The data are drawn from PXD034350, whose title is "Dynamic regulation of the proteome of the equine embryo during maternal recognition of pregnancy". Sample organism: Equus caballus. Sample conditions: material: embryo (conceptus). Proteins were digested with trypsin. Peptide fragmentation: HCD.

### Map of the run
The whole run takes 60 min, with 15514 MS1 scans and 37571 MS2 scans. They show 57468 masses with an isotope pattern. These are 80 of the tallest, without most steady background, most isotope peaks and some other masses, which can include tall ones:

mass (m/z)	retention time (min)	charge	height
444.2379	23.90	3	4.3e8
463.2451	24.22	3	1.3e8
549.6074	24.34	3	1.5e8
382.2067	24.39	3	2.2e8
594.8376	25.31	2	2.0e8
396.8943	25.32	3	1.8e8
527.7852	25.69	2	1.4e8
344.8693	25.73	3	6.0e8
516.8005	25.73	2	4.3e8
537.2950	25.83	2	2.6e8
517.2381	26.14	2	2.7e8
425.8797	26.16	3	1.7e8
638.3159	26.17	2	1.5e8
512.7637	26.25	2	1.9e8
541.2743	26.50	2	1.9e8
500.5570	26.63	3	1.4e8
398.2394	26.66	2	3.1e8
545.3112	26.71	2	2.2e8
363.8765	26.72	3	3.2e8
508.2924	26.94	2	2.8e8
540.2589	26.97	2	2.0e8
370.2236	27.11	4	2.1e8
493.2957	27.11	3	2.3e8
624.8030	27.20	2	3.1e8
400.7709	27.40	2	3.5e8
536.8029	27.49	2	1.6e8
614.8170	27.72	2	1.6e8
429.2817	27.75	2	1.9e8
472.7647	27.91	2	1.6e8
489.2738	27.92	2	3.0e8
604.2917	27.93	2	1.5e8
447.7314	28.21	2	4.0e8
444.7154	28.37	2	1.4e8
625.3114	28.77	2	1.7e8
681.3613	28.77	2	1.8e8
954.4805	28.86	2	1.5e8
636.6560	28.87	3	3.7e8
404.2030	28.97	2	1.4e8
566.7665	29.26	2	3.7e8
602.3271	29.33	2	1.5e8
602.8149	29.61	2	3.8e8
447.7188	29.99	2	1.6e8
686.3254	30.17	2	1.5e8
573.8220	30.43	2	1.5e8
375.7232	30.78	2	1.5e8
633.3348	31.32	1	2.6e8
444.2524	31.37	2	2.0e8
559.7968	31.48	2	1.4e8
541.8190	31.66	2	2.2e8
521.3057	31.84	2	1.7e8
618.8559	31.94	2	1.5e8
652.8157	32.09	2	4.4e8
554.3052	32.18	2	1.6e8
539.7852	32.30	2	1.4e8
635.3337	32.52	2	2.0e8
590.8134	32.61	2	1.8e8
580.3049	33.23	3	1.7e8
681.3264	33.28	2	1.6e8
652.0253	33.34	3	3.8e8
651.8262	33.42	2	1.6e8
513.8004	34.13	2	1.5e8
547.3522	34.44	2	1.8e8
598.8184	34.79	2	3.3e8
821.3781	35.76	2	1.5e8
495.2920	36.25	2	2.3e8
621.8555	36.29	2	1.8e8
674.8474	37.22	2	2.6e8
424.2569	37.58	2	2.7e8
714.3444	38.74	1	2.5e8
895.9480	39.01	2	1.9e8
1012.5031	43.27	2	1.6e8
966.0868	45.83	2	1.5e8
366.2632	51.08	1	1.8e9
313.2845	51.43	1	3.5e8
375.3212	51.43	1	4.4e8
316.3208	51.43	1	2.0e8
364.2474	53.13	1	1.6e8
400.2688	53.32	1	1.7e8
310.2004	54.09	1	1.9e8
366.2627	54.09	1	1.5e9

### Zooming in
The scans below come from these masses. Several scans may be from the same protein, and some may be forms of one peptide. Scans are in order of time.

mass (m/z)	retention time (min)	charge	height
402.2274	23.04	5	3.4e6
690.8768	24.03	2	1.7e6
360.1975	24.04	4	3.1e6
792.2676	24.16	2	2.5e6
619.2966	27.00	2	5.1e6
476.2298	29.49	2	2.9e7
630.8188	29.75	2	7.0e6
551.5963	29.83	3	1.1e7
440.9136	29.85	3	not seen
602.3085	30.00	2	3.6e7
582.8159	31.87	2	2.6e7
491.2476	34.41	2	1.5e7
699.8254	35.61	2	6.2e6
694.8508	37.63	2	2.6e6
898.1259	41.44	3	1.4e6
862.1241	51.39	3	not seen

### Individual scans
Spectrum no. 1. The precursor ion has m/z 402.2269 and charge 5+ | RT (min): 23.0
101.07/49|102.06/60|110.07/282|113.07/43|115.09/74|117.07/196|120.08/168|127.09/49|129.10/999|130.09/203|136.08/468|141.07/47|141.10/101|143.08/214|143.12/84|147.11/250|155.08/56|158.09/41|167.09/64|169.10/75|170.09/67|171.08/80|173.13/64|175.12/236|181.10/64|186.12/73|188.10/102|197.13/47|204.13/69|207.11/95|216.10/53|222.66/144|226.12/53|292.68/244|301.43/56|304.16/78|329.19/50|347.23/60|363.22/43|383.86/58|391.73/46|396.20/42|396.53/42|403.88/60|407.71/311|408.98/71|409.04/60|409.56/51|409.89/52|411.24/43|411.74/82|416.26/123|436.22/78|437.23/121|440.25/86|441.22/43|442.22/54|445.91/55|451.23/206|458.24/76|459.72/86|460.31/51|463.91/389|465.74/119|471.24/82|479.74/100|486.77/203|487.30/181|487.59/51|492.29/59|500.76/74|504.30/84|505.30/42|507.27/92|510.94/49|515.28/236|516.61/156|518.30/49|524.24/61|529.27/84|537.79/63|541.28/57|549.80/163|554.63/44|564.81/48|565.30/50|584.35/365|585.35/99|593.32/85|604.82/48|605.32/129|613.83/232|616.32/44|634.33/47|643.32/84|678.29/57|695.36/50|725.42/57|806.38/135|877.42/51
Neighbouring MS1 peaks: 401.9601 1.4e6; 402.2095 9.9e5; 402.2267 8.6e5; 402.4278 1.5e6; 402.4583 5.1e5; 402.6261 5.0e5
Peptide call: RAVSREDSVKPGAH[+57.0215]LTVK
Conf.: low, 40%
Alternatives: RAVSREDSVK[+57.0215]PGAHLTVK [very low, 15%]; [+57.0215]-RAVSREDSVKPGAHLTVK [very low, 5%]; other [low, 40%]
Same sequence; the site is what is uncertain.
Source protein: Heterogeneous nuclear ribonucleoprotein A3 (HNRNPA3, A0A9L0SG96), if the peptide is right
Annotation (top candidate):
E immonium: 102.06
H immonium: 110.07
y1-H2O: 129.10
y1-NH3: 130.09
y1: 147.11
y3: 347.23
y6++: 363.22
y7++: 391.73
b7++: 407.71
y8++: 440.25
b8-H2O++: 442.22
b8++: 451.23
y4: 460.31
b9++: 500.76
y9++: 504.30
b14+++: 516.61
b10++: 564.81
b11-NH3++: 604.82
y6: 725.42

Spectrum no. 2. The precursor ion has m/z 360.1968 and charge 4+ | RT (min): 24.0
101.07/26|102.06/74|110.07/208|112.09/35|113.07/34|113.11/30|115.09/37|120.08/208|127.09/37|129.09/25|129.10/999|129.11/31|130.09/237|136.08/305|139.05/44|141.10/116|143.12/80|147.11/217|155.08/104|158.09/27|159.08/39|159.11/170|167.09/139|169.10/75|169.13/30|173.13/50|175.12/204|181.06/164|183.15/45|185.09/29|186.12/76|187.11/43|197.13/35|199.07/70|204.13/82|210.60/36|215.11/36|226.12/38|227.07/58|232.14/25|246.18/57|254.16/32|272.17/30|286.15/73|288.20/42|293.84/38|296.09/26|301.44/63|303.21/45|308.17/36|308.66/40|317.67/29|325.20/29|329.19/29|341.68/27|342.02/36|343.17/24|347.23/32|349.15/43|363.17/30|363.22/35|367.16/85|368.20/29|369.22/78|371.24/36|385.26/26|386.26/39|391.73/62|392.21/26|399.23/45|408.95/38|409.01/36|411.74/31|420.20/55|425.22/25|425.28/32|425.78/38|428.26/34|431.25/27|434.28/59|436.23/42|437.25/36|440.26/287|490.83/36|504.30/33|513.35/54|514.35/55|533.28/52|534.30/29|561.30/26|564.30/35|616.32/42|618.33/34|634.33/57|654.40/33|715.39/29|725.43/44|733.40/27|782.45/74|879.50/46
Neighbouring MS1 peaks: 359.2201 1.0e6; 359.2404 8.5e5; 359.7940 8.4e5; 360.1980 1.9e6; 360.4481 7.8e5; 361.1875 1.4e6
Peptide call: EDSVKPGAH[+57.0215]LTVK
Conf.: moderate, 70%
Alternatives: other [very low, 30%]
Source protein: Heterogeneous nuclear ribonucleoprotein A3 (HNRNPA3, A0A9L0SG96), if the peptide is right
Annotation:
a1: 102.06
H immonium: 110.07
y1-H2O: 129.10
y1-NH3: 130.09
y1: 147.11
internal-PGA: 226.12
b2-H2O: 227.07
y2: 246.18
y8+++: 293.84
y3: 347.23
y6++: 363.22
y7++: 391.73
internal-PGAH[+57.0215]: 420.20
y8-H2O++: 431.25
internal-GAH[+57.0215]L: 436.23
y8++: 440.26
y9++: 504.30
internal-PGAH[+57.0215]L: 533.28
internal-PGAH[+57.0215]LT: 634.33
y5: 654.40
y6: 725.43
y7: 782.45
y8: 879.50

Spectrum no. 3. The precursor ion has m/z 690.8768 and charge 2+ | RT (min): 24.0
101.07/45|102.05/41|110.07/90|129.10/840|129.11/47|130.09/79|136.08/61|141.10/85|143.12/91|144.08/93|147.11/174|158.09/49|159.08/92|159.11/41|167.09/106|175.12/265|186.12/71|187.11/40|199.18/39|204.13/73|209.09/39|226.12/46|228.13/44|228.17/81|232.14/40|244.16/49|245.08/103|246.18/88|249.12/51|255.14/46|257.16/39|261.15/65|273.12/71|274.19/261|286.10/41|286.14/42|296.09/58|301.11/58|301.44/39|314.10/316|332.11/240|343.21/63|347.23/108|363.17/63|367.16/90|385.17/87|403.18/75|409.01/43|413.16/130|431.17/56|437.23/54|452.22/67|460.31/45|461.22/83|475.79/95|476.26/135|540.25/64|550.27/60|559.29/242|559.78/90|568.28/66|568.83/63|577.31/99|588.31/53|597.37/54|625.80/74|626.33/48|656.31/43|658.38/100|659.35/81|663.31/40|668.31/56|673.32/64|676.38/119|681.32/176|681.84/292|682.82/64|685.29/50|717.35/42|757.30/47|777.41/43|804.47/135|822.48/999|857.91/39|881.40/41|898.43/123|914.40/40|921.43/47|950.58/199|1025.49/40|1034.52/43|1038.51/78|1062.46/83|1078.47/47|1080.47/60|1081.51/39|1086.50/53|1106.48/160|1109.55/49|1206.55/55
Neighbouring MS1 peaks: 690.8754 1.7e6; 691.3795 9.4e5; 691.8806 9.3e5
Peptide call: EDSVKPGAHLTVK
Conf.: very high, 99%
Source protein: Heterogeneous nuclear ribonucleoprotein A3 (HNRNPA3, A0A9L0SG96)
Annotation:
a1: 102.05
H immonium: 110.07
y1-H2O: 129.10
y1-NH3: 130.09
y1: 147.11
internal-PGA: 226.12
y2-H2O: 228.17
b2: 245.08
y2: 246.18
b3-H2O: 314.10
b3: 332.11
y3: 347.23
a4: 403.18
b4-H2O: 413.16
b4: 431.17
b9-H2O++: 452.22
y4: 460.31
b9++: 461.22
y9++: 475.79
internal-PGAHL: 476.26
b11-H2O++: 559.29
b11-NH3++: 559.78
b11++: 568.28
y11++: 568.83
internal-PGAHLT: 577.31
y5: 597.37
y8-H2O: 804.47
y8: 822.48
b9: 921.43
y9: 950.58
b10: 1034.52
Probable second peptide in the scan: EFTEREQGEVR/2 at m/z 690.33, with y1 175.12, y2 274.19, y5 588.31, b5 663.31, y6 717.35, b9 1106.48

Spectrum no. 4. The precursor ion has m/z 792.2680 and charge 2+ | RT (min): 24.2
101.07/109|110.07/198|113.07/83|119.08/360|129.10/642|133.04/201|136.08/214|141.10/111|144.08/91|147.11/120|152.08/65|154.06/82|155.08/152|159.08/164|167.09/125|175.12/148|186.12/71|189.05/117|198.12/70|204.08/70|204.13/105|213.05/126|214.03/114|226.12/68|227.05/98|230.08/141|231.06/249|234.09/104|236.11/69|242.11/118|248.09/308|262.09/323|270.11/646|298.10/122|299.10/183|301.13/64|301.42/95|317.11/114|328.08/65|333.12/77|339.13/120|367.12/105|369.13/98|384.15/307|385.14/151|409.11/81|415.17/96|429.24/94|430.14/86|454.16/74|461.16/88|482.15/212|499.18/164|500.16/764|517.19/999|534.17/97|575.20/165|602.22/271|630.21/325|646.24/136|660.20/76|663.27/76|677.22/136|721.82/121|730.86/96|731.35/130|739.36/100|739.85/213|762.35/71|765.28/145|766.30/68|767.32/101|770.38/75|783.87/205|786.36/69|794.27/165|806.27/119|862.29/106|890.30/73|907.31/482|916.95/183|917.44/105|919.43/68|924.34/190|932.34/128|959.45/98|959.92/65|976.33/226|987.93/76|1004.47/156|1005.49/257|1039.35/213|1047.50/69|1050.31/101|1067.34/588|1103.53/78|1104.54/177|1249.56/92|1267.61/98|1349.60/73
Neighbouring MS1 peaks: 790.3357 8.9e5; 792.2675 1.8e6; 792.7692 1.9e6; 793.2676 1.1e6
Peptide call: TC[+57.0215]AC[+57.0215]HYNC[+57.0215]PGDND
Conf.: very high, 99%
Source protein: CCN family member 2 (CCN2, F6X0K3)
Annotation:
H immonium: 110.07
C(cam) immonium: 133.04
Y immonium: 136.08
y2-H2O: 230.08
y2-NH3: 231.06
a2: 234.09
y2: 248.09
b2: 262.09
internal-PGD: 270.11
b3: 333.12
internal-AC[+57.0215]H: 369.13
internal-PGDN: 384.15
internal-HYN: 415.17
internal-C[+57.0215]PGD: 430.14
b7++: 454.16
internal-C[+57.0215]HY: 461.16
y5-H2O: 499.18
y5-NH3: 500.16
y5: 517.19
b8++: 534.17
internal-C[+57.0215]HYN: 575.20
b10-H2O++: 602.22
b5: 630.21
y6-NH3: 660.20
y6: 677.22
b7-NH3: 890.30
b7: 907.31
a8: 1039.35
b8-NH3: 1050.31
b8: 1067.34

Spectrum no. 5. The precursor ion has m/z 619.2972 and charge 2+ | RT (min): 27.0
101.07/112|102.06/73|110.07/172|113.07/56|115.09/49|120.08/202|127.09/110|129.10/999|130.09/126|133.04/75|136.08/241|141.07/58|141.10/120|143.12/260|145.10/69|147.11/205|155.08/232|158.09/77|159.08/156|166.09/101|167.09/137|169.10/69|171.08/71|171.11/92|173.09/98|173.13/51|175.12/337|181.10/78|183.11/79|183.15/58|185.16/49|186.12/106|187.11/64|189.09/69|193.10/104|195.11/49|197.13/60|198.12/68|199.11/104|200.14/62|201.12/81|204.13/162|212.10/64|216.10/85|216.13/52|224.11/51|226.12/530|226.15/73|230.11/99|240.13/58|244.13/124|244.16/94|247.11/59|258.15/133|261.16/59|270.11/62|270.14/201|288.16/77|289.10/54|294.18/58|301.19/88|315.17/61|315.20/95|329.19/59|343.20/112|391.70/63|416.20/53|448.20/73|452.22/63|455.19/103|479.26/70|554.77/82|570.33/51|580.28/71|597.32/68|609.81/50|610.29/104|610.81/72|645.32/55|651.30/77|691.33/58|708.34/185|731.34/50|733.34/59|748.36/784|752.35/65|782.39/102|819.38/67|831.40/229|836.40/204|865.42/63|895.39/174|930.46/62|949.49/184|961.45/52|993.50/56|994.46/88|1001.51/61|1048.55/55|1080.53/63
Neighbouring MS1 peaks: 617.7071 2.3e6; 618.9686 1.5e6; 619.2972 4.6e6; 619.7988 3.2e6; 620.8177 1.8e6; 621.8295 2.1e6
Peptide call: ATAVM[+15.9949]PD[+57.0215]GQFK
Conf.: moderate, 75%
Alternatives: other [very low, 25%]
Source protein: Peroxiredoxin-1 (PRDX1, F6S6J4), if the peptide is right
Annotation:
Q immonium: 101.07
F immonium: 120.08
y1-H2O: 129.10
y1-NH3: 130.09
a2: 145.10
y1: 147.11
b2-H2O: 155.08
b2: 173.09
a3: 216.13
b3-H2O: 226.12
b3: 244.13
y2: 294.18
a4: 315.20
b4: 343.20
y7-CH4SO++: 416.20
y7++: 448.20
internal-PD[+57.0215]GQ: 455.19
y4: 479.26
parent-H2O++: 610.29
y5: 651.30
y6-NH3: 731.34
y6: 748.36
y7-CH4SO: 831.40
y7: 895.39
y8-CH4SO: 930.46
y8: 994.46
y9-CH4SO: 1001.51

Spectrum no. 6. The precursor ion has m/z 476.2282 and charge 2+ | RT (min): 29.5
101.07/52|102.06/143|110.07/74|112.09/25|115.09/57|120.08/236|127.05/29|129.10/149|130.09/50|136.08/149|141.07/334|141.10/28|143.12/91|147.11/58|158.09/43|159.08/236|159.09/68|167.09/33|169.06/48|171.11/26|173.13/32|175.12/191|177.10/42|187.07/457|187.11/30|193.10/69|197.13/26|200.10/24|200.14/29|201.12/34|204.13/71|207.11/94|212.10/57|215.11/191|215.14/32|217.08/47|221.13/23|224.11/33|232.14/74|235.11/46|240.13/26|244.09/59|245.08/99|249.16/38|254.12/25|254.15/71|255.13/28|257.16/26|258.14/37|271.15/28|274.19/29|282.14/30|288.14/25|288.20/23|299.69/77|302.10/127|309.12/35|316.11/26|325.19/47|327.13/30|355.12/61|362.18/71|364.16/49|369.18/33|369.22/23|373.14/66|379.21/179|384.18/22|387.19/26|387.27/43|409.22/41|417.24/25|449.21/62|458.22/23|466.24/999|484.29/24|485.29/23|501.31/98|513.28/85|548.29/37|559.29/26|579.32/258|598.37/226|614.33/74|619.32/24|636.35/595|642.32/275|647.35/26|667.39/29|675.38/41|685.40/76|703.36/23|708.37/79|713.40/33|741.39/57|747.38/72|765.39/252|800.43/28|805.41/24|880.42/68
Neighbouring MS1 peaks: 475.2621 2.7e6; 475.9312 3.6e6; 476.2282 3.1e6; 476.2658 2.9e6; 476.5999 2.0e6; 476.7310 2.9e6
Peptide call: no confident match

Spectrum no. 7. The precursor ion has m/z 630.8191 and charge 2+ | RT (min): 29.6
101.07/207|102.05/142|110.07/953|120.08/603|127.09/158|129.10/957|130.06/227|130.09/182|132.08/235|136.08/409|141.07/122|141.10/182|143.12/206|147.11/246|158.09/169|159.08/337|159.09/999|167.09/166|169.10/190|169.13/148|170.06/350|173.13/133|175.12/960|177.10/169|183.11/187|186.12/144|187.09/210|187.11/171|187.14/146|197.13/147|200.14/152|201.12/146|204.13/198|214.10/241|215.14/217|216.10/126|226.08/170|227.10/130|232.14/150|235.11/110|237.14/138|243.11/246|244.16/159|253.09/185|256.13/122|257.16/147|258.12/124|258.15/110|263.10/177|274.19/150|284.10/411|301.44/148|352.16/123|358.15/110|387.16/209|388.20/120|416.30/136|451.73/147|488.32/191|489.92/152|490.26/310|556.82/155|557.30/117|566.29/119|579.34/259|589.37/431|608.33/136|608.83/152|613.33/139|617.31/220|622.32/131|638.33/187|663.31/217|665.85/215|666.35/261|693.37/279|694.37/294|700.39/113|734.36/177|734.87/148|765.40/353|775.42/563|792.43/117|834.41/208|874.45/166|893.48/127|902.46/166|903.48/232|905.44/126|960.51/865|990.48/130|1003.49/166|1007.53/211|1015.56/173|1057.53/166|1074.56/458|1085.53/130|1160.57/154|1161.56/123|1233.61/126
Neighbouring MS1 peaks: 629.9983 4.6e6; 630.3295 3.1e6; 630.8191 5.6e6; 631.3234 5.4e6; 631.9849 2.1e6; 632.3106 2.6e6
Peptide call: WNGQE[+57.0215]TTLVR
Conf.: high, 90%
Source protein: Fatty acid binding protein 3 (FABP3, F6Q6W4)
Annotation:
Q immonium: 101.07
y1-NH3: 158.09
W immonium: 159.09
y1: 175.12
y2-NH3: 257.16
y2: 274.19
b2-NH3: 284.10
b3: 358.15
y4: 488.32
y5: 589.37
y6: 775.42
y7: 903.48
y8: 960.51
y9-NH3: 1057.53
y9: 1074.56

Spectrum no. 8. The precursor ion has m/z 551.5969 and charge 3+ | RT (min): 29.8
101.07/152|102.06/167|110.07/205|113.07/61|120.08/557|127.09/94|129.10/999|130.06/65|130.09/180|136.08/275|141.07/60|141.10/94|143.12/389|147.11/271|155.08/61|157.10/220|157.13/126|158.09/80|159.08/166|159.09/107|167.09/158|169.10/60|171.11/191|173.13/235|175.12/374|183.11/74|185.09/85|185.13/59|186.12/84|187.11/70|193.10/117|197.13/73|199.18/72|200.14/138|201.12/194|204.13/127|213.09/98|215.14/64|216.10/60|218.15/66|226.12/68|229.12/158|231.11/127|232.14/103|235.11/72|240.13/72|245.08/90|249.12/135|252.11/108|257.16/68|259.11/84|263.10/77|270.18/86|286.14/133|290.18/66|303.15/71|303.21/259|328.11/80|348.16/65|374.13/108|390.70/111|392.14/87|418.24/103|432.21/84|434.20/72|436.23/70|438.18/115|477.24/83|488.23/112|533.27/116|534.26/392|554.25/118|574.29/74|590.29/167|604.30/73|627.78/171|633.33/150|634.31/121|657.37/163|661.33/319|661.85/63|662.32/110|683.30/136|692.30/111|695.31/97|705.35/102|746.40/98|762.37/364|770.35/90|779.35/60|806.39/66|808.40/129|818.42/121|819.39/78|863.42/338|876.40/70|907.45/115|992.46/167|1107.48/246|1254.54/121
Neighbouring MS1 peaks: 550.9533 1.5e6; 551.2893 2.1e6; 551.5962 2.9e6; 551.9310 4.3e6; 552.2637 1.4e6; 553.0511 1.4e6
Peptide call: LGVEFDETTAD[+57.0215]DRK
Conf.: moderate, 70%
Alternatives: other [very low, 30%]
Source protein: Fatty acid binding protein 3 (FABP3, F6Q6W4), if the peptide is right
Annotation:
E immonium: 102.06
F immonium: 120.08
y1-H2O: 129.10
y1-NH3: 130.09
a2: 143.12
y1: 147.11
b2: 171.11
b3: 270.18
internal-GVE: 286.14
y2: 303.21
internal-EFD-H2O: 374.13
internal-EFD: 392.14
y3: 418.24
y7++: 432.21
y9++: 554.25
y4: 590.29
y10++: 627.78
a6: 633.33
b6: 661.33
y11-H2O++: 683.30
y11++: 692.30
y6: 762.37
y13++: 770.35
y7: 863.42
b9: 992.46
y9: 1107.48
y10: 1254.54

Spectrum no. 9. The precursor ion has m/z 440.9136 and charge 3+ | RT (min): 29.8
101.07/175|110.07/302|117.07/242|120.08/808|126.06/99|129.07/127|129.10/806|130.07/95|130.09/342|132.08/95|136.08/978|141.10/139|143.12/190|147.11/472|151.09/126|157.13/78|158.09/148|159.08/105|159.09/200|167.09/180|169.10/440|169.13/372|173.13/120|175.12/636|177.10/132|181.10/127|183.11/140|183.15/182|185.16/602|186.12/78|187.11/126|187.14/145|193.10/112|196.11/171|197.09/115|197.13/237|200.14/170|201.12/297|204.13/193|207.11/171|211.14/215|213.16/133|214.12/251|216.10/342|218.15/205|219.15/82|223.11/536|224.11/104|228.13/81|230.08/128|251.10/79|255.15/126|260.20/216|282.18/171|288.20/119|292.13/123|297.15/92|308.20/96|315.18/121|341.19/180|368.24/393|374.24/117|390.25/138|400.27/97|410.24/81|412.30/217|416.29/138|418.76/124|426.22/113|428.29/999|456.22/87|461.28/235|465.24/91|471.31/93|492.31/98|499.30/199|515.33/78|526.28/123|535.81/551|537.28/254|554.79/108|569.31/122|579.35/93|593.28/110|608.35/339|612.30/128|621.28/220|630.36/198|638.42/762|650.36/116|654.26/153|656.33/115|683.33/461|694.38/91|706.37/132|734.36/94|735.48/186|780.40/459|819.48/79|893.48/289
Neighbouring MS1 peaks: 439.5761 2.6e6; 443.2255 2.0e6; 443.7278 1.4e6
Peptide call: [+57.0215]-RTIAQDYGVLK
Conf.: low, 40%
Alternatives: other [low, 60%]
Source protein: Peroxiredoxin-1 (PRDX1, F6S6J4), if the peptide is right
Annotation:
Q immonium: 101.07
y1-H2O: 129.10
y1-NH3: 130.09
Y immonium: 136.08
y1: 147.11
b2++: 158.09
y2: 260.20
b2: 315.18
a3: 400.27
y4: 416.29
b4: 499.30
y5: 579.35
y6: 694.38
y8: 893.48

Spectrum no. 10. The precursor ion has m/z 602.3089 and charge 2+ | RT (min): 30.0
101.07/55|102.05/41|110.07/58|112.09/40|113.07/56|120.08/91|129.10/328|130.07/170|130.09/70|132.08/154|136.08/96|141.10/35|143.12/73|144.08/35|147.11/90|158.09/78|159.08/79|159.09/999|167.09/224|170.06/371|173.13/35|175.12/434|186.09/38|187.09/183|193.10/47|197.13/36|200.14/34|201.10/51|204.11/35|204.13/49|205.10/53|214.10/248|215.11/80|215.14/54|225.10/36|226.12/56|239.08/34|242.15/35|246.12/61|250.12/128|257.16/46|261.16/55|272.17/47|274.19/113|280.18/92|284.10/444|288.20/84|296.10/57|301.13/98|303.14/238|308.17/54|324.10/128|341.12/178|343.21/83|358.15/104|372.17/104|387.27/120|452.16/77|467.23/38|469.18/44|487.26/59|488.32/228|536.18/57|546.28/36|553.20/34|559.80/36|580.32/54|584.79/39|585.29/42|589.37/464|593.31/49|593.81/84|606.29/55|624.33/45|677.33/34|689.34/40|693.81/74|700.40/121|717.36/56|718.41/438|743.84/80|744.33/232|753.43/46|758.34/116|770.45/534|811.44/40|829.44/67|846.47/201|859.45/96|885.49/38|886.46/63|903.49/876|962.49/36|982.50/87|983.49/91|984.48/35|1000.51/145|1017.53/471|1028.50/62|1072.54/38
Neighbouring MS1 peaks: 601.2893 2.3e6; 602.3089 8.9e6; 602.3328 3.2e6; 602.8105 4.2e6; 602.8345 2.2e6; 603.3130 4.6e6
Compared with scan 7, this peptide measures about 57.02 Da lighter. The peaks in common include scan 7's b3, y1, y2, y4 and y5. Shifted by that mass: that scan's y6 to 718.41, y7 to 846.47, y8 to 903.49, y9 to 1017.53.
Peptide call: WNGQETTLVR
Conf.: very high, 99%
Source protein: Fatty acid binding protein 3 (FABP3, F6Q6W4)
Annotation:
Q immonium: 101.07
E immonium: 102.05
R-NH3 immonium: 112.09
y1-NH3: 158.09
W immonium: 159.09
y1: 175.12
internal-GQ: 186.09
internal-TL-H2O: 197.13
internal-TL: 215.14
y2-NH3: 257.16
y2: 274.19
b2-NH3: 284.10
b2: 301.13
b3-NH3: 341.12
b3: 358.15
y3: 387.27
b4-NH3: 469.18
y4: 488.32
y5: 589.37
y6-H2O: 700.40
y6: 718.41
y7-NH3: 829.44
y7: 846.47
y8-NH3: 886.46
y8: 903.49
y9-NH3: 1000.51
y9: 1017.53

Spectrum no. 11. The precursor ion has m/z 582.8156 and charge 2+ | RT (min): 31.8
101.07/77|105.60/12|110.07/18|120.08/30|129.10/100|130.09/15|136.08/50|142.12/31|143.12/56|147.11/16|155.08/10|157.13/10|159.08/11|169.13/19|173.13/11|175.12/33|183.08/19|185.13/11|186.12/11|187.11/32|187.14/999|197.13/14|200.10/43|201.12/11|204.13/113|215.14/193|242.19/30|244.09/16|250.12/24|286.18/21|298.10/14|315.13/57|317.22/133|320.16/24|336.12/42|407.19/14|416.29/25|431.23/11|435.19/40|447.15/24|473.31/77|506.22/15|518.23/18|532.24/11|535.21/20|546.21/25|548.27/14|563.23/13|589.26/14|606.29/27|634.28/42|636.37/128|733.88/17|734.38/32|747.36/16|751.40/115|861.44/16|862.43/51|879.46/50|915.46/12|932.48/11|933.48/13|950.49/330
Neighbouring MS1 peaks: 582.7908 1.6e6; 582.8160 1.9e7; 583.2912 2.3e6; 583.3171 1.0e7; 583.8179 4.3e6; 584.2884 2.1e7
Peptide call: unknown

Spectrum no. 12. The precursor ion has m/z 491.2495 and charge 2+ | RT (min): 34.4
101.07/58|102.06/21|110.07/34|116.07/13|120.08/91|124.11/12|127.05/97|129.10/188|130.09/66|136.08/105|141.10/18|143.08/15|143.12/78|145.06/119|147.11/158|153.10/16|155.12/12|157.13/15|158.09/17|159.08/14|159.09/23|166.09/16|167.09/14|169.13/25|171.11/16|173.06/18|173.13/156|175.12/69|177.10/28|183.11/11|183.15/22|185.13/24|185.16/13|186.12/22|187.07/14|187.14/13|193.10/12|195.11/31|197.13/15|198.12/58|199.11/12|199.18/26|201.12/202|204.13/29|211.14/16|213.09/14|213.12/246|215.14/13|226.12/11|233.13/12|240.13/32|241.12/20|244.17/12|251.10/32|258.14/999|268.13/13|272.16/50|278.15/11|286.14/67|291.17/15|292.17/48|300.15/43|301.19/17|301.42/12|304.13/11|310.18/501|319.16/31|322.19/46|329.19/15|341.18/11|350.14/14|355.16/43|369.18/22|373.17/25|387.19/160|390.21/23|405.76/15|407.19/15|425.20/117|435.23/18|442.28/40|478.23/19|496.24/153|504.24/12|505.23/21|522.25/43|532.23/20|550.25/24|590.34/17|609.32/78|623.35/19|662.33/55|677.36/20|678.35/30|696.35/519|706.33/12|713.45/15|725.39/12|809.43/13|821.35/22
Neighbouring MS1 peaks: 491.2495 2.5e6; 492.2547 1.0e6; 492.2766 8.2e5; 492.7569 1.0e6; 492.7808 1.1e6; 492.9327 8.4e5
Peptide call: [+57.0215]-DISLADYK
Conf.: low, 60%
Alternatives: D[+57.0215]ISLADYK [very low, 30%]
Same sequence; the site is what is uncertain.
Source protein: Peroxiredoxin-1 (PRDX1, F6S6J4)
Annotation (top candidate):
y1-H2O: 129.10
y1-NH3: 130.09
Y immonium: 136.08
a1: 145.06
y1: 147.11
internal-LA-CO: 157.13
internal-AD-CO: 159.08
b1: 173.06
internal-IS-CO: 173.13
internal-IS-H2O: 183.11
internal-LA: 185.13
internal-AD: 187.07
internal-IS: 201.12
a2: 258.14
b2-H2O: 268.13
internal-SLA: 272.16
b2: 286.14
y2-H2O: 292.17
internal-LAD: 300.15
y2: 310.18
internal-ADY: 350.14
b3-H2O: 355.16
b3: 373.17
internal-SLAD: 387.19
y3-H2O: 407.19
y3: 425.20
y4-H2O: 478.23
y4: 496.24
y5: 609.32
y6-H2O: 678.35
y6: 696.35

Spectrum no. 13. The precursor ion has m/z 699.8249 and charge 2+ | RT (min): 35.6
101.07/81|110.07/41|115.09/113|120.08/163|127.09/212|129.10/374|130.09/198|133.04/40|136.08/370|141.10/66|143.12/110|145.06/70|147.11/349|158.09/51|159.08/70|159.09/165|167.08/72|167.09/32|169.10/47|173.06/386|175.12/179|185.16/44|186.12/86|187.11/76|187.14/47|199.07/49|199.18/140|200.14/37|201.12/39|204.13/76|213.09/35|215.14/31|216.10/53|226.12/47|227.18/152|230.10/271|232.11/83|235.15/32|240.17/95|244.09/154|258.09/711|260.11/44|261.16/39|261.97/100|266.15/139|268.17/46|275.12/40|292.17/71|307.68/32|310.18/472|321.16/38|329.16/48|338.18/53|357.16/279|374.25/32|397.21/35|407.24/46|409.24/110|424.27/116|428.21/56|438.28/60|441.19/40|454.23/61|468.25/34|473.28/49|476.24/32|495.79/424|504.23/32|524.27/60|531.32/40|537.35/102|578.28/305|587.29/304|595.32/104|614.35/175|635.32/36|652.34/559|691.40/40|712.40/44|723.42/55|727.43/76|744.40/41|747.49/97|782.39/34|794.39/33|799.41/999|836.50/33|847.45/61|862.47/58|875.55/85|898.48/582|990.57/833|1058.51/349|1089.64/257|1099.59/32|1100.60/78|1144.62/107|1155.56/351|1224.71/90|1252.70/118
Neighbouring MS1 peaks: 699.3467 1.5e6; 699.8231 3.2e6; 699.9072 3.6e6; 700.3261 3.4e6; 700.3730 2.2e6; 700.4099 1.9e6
Peptide call: DGAPC[+57.0215]VFGGTVYR
Conf.: very high, 99%
Source protein: CCN family member 2 (CCN2, F6X0K3)
Annotation:
F immonium: 120.08
C(cam) immonium: 133.04
Y immonium: 136.08
a2: 145.06
y1-NH3: 158.09
b2: 173.06
y1: 175.12
a3: 216.10
internal-GAP: 226.12
b3: 244.09
y2-NH3: 321.16
y2: 338.18
internal-PC[+57.0215]V: 357.16
y10++: 578.28
y5: 595.32
y6-NH3: 635.32
y6: 652.34
y7: 799.41
y8: 898.48
y9: 1058.51
y10: 1155.56

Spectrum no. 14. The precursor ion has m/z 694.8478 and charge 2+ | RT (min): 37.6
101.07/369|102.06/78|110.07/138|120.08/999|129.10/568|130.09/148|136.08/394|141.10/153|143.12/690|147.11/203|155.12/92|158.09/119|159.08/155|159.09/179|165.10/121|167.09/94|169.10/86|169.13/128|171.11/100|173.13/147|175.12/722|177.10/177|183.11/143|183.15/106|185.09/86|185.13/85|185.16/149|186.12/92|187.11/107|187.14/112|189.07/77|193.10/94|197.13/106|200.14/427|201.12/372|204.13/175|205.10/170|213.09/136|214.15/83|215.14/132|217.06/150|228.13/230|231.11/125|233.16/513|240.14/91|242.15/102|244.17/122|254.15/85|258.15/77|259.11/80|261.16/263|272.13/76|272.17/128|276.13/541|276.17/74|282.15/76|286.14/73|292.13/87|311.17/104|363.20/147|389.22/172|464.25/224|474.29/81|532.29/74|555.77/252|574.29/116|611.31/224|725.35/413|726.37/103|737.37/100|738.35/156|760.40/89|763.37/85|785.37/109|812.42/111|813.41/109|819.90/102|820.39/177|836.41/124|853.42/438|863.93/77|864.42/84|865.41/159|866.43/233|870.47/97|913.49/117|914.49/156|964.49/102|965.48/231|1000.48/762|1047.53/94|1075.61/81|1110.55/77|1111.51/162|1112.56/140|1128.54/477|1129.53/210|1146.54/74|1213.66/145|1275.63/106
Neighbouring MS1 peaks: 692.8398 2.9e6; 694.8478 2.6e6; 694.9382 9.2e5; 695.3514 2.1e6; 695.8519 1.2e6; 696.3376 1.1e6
Peptide call: IFQFQNFTSTR
Conf.: very high, 99%
Source protein: Pre-rRNA-processing protein TSR1 homolog (TSR1, A0A9L0TTQ6)
Annotation:
Q immonium: 101.07
F immonium: 120.08
y1-NH3: 158.09
y1: 175.12
a2: 233.16
b2: 261.16
y2: 276.17
y3: 363.20
b3: 389.22
y4: 464.25
y9-H2O++: 555.77
y5: 611.31
y6: 725.35
y7: 853.42
y8: 1000.48
y9-NH3: 1111.51
y9: 1128.54

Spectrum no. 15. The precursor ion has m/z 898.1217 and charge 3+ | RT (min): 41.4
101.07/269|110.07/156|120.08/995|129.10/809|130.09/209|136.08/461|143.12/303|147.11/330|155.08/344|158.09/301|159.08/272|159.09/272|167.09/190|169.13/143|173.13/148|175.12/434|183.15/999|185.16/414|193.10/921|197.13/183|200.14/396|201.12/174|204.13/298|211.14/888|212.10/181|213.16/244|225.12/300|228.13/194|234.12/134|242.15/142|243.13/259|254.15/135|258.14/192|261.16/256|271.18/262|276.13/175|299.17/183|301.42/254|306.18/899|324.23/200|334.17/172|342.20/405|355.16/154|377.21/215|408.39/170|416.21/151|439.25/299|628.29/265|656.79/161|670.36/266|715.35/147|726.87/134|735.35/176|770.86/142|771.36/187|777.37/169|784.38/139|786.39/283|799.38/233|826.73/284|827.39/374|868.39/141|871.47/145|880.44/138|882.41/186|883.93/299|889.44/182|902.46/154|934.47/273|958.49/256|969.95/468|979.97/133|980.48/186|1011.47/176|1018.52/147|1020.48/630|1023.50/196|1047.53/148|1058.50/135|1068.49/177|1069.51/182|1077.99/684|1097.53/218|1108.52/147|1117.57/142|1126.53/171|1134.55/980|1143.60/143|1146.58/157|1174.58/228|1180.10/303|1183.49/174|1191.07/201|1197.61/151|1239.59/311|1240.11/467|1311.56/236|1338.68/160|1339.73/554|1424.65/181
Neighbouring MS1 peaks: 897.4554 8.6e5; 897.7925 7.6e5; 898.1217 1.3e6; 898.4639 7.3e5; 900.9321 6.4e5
Peptide call: no reliable match

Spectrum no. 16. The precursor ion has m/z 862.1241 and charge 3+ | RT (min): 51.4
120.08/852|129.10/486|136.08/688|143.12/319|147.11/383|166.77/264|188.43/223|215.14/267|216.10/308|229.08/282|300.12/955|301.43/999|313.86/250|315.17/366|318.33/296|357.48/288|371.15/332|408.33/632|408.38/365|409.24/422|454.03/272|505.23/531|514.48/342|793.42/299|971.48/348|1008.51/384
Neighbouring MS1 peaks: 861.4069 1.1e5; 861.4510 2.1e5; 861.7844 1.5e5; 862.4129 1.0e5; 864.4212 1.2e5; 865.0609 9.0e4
Peptide call: unassigned

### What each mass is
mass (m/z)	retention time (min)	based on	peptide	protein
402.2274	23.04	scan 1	RAVSREDSVKPGAH[+57.0215]LTVK (only a guess)	HNRNPA3, if the peptide is right
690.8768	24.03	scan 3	EDSVKPGAHLTVK	HNRNPA3
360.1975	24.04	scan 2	EDSVKPGAH[+57.0215]LTVK (uncertain)	HNRNPA3, if the peptide is right
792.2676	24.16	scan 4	TC[+57.0215]AC[+57.0215]HYNC[+57.0215]PGDND	CCN2
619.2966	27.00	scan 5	ATAVM[+15.9949]PD[+57.0215]GQFK (uncertain)	PRDX1, if the peptide is right
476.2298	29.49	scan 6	unassigned	-
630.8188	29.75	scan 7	WNGQE[+57.0215]TTLVR	FABP3
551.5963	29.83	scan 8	LGVEFDETTAD[+57.0215]DRK (uncertain)	FABP3, if the peptide is right
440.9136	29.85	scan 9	[+57.0215]-RTIAQDYGVLK (only a guess)	PRDX1, if the peptide is right
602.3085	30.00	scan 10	WNGQETTLVR	FABP3
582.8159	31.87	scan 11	unassigned	-
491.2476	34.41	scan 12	[+57.0215]-DISLADYK (site uncertain)	PRDX1
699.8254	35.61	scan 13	DGAPC[+57.0215]VFGGTVYR	CCN2
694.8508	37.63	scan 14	IFQFQNFTSTR	TSR1
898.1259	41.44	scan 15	unassigned	-
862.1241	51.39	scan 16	unassigned	-

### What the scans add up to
- Scans 4 and 13: 2 peptides of CCN family member 2 (CCN2, F6X0K3). These scans cover residues 225-237 and 447-459 of its 474 residues.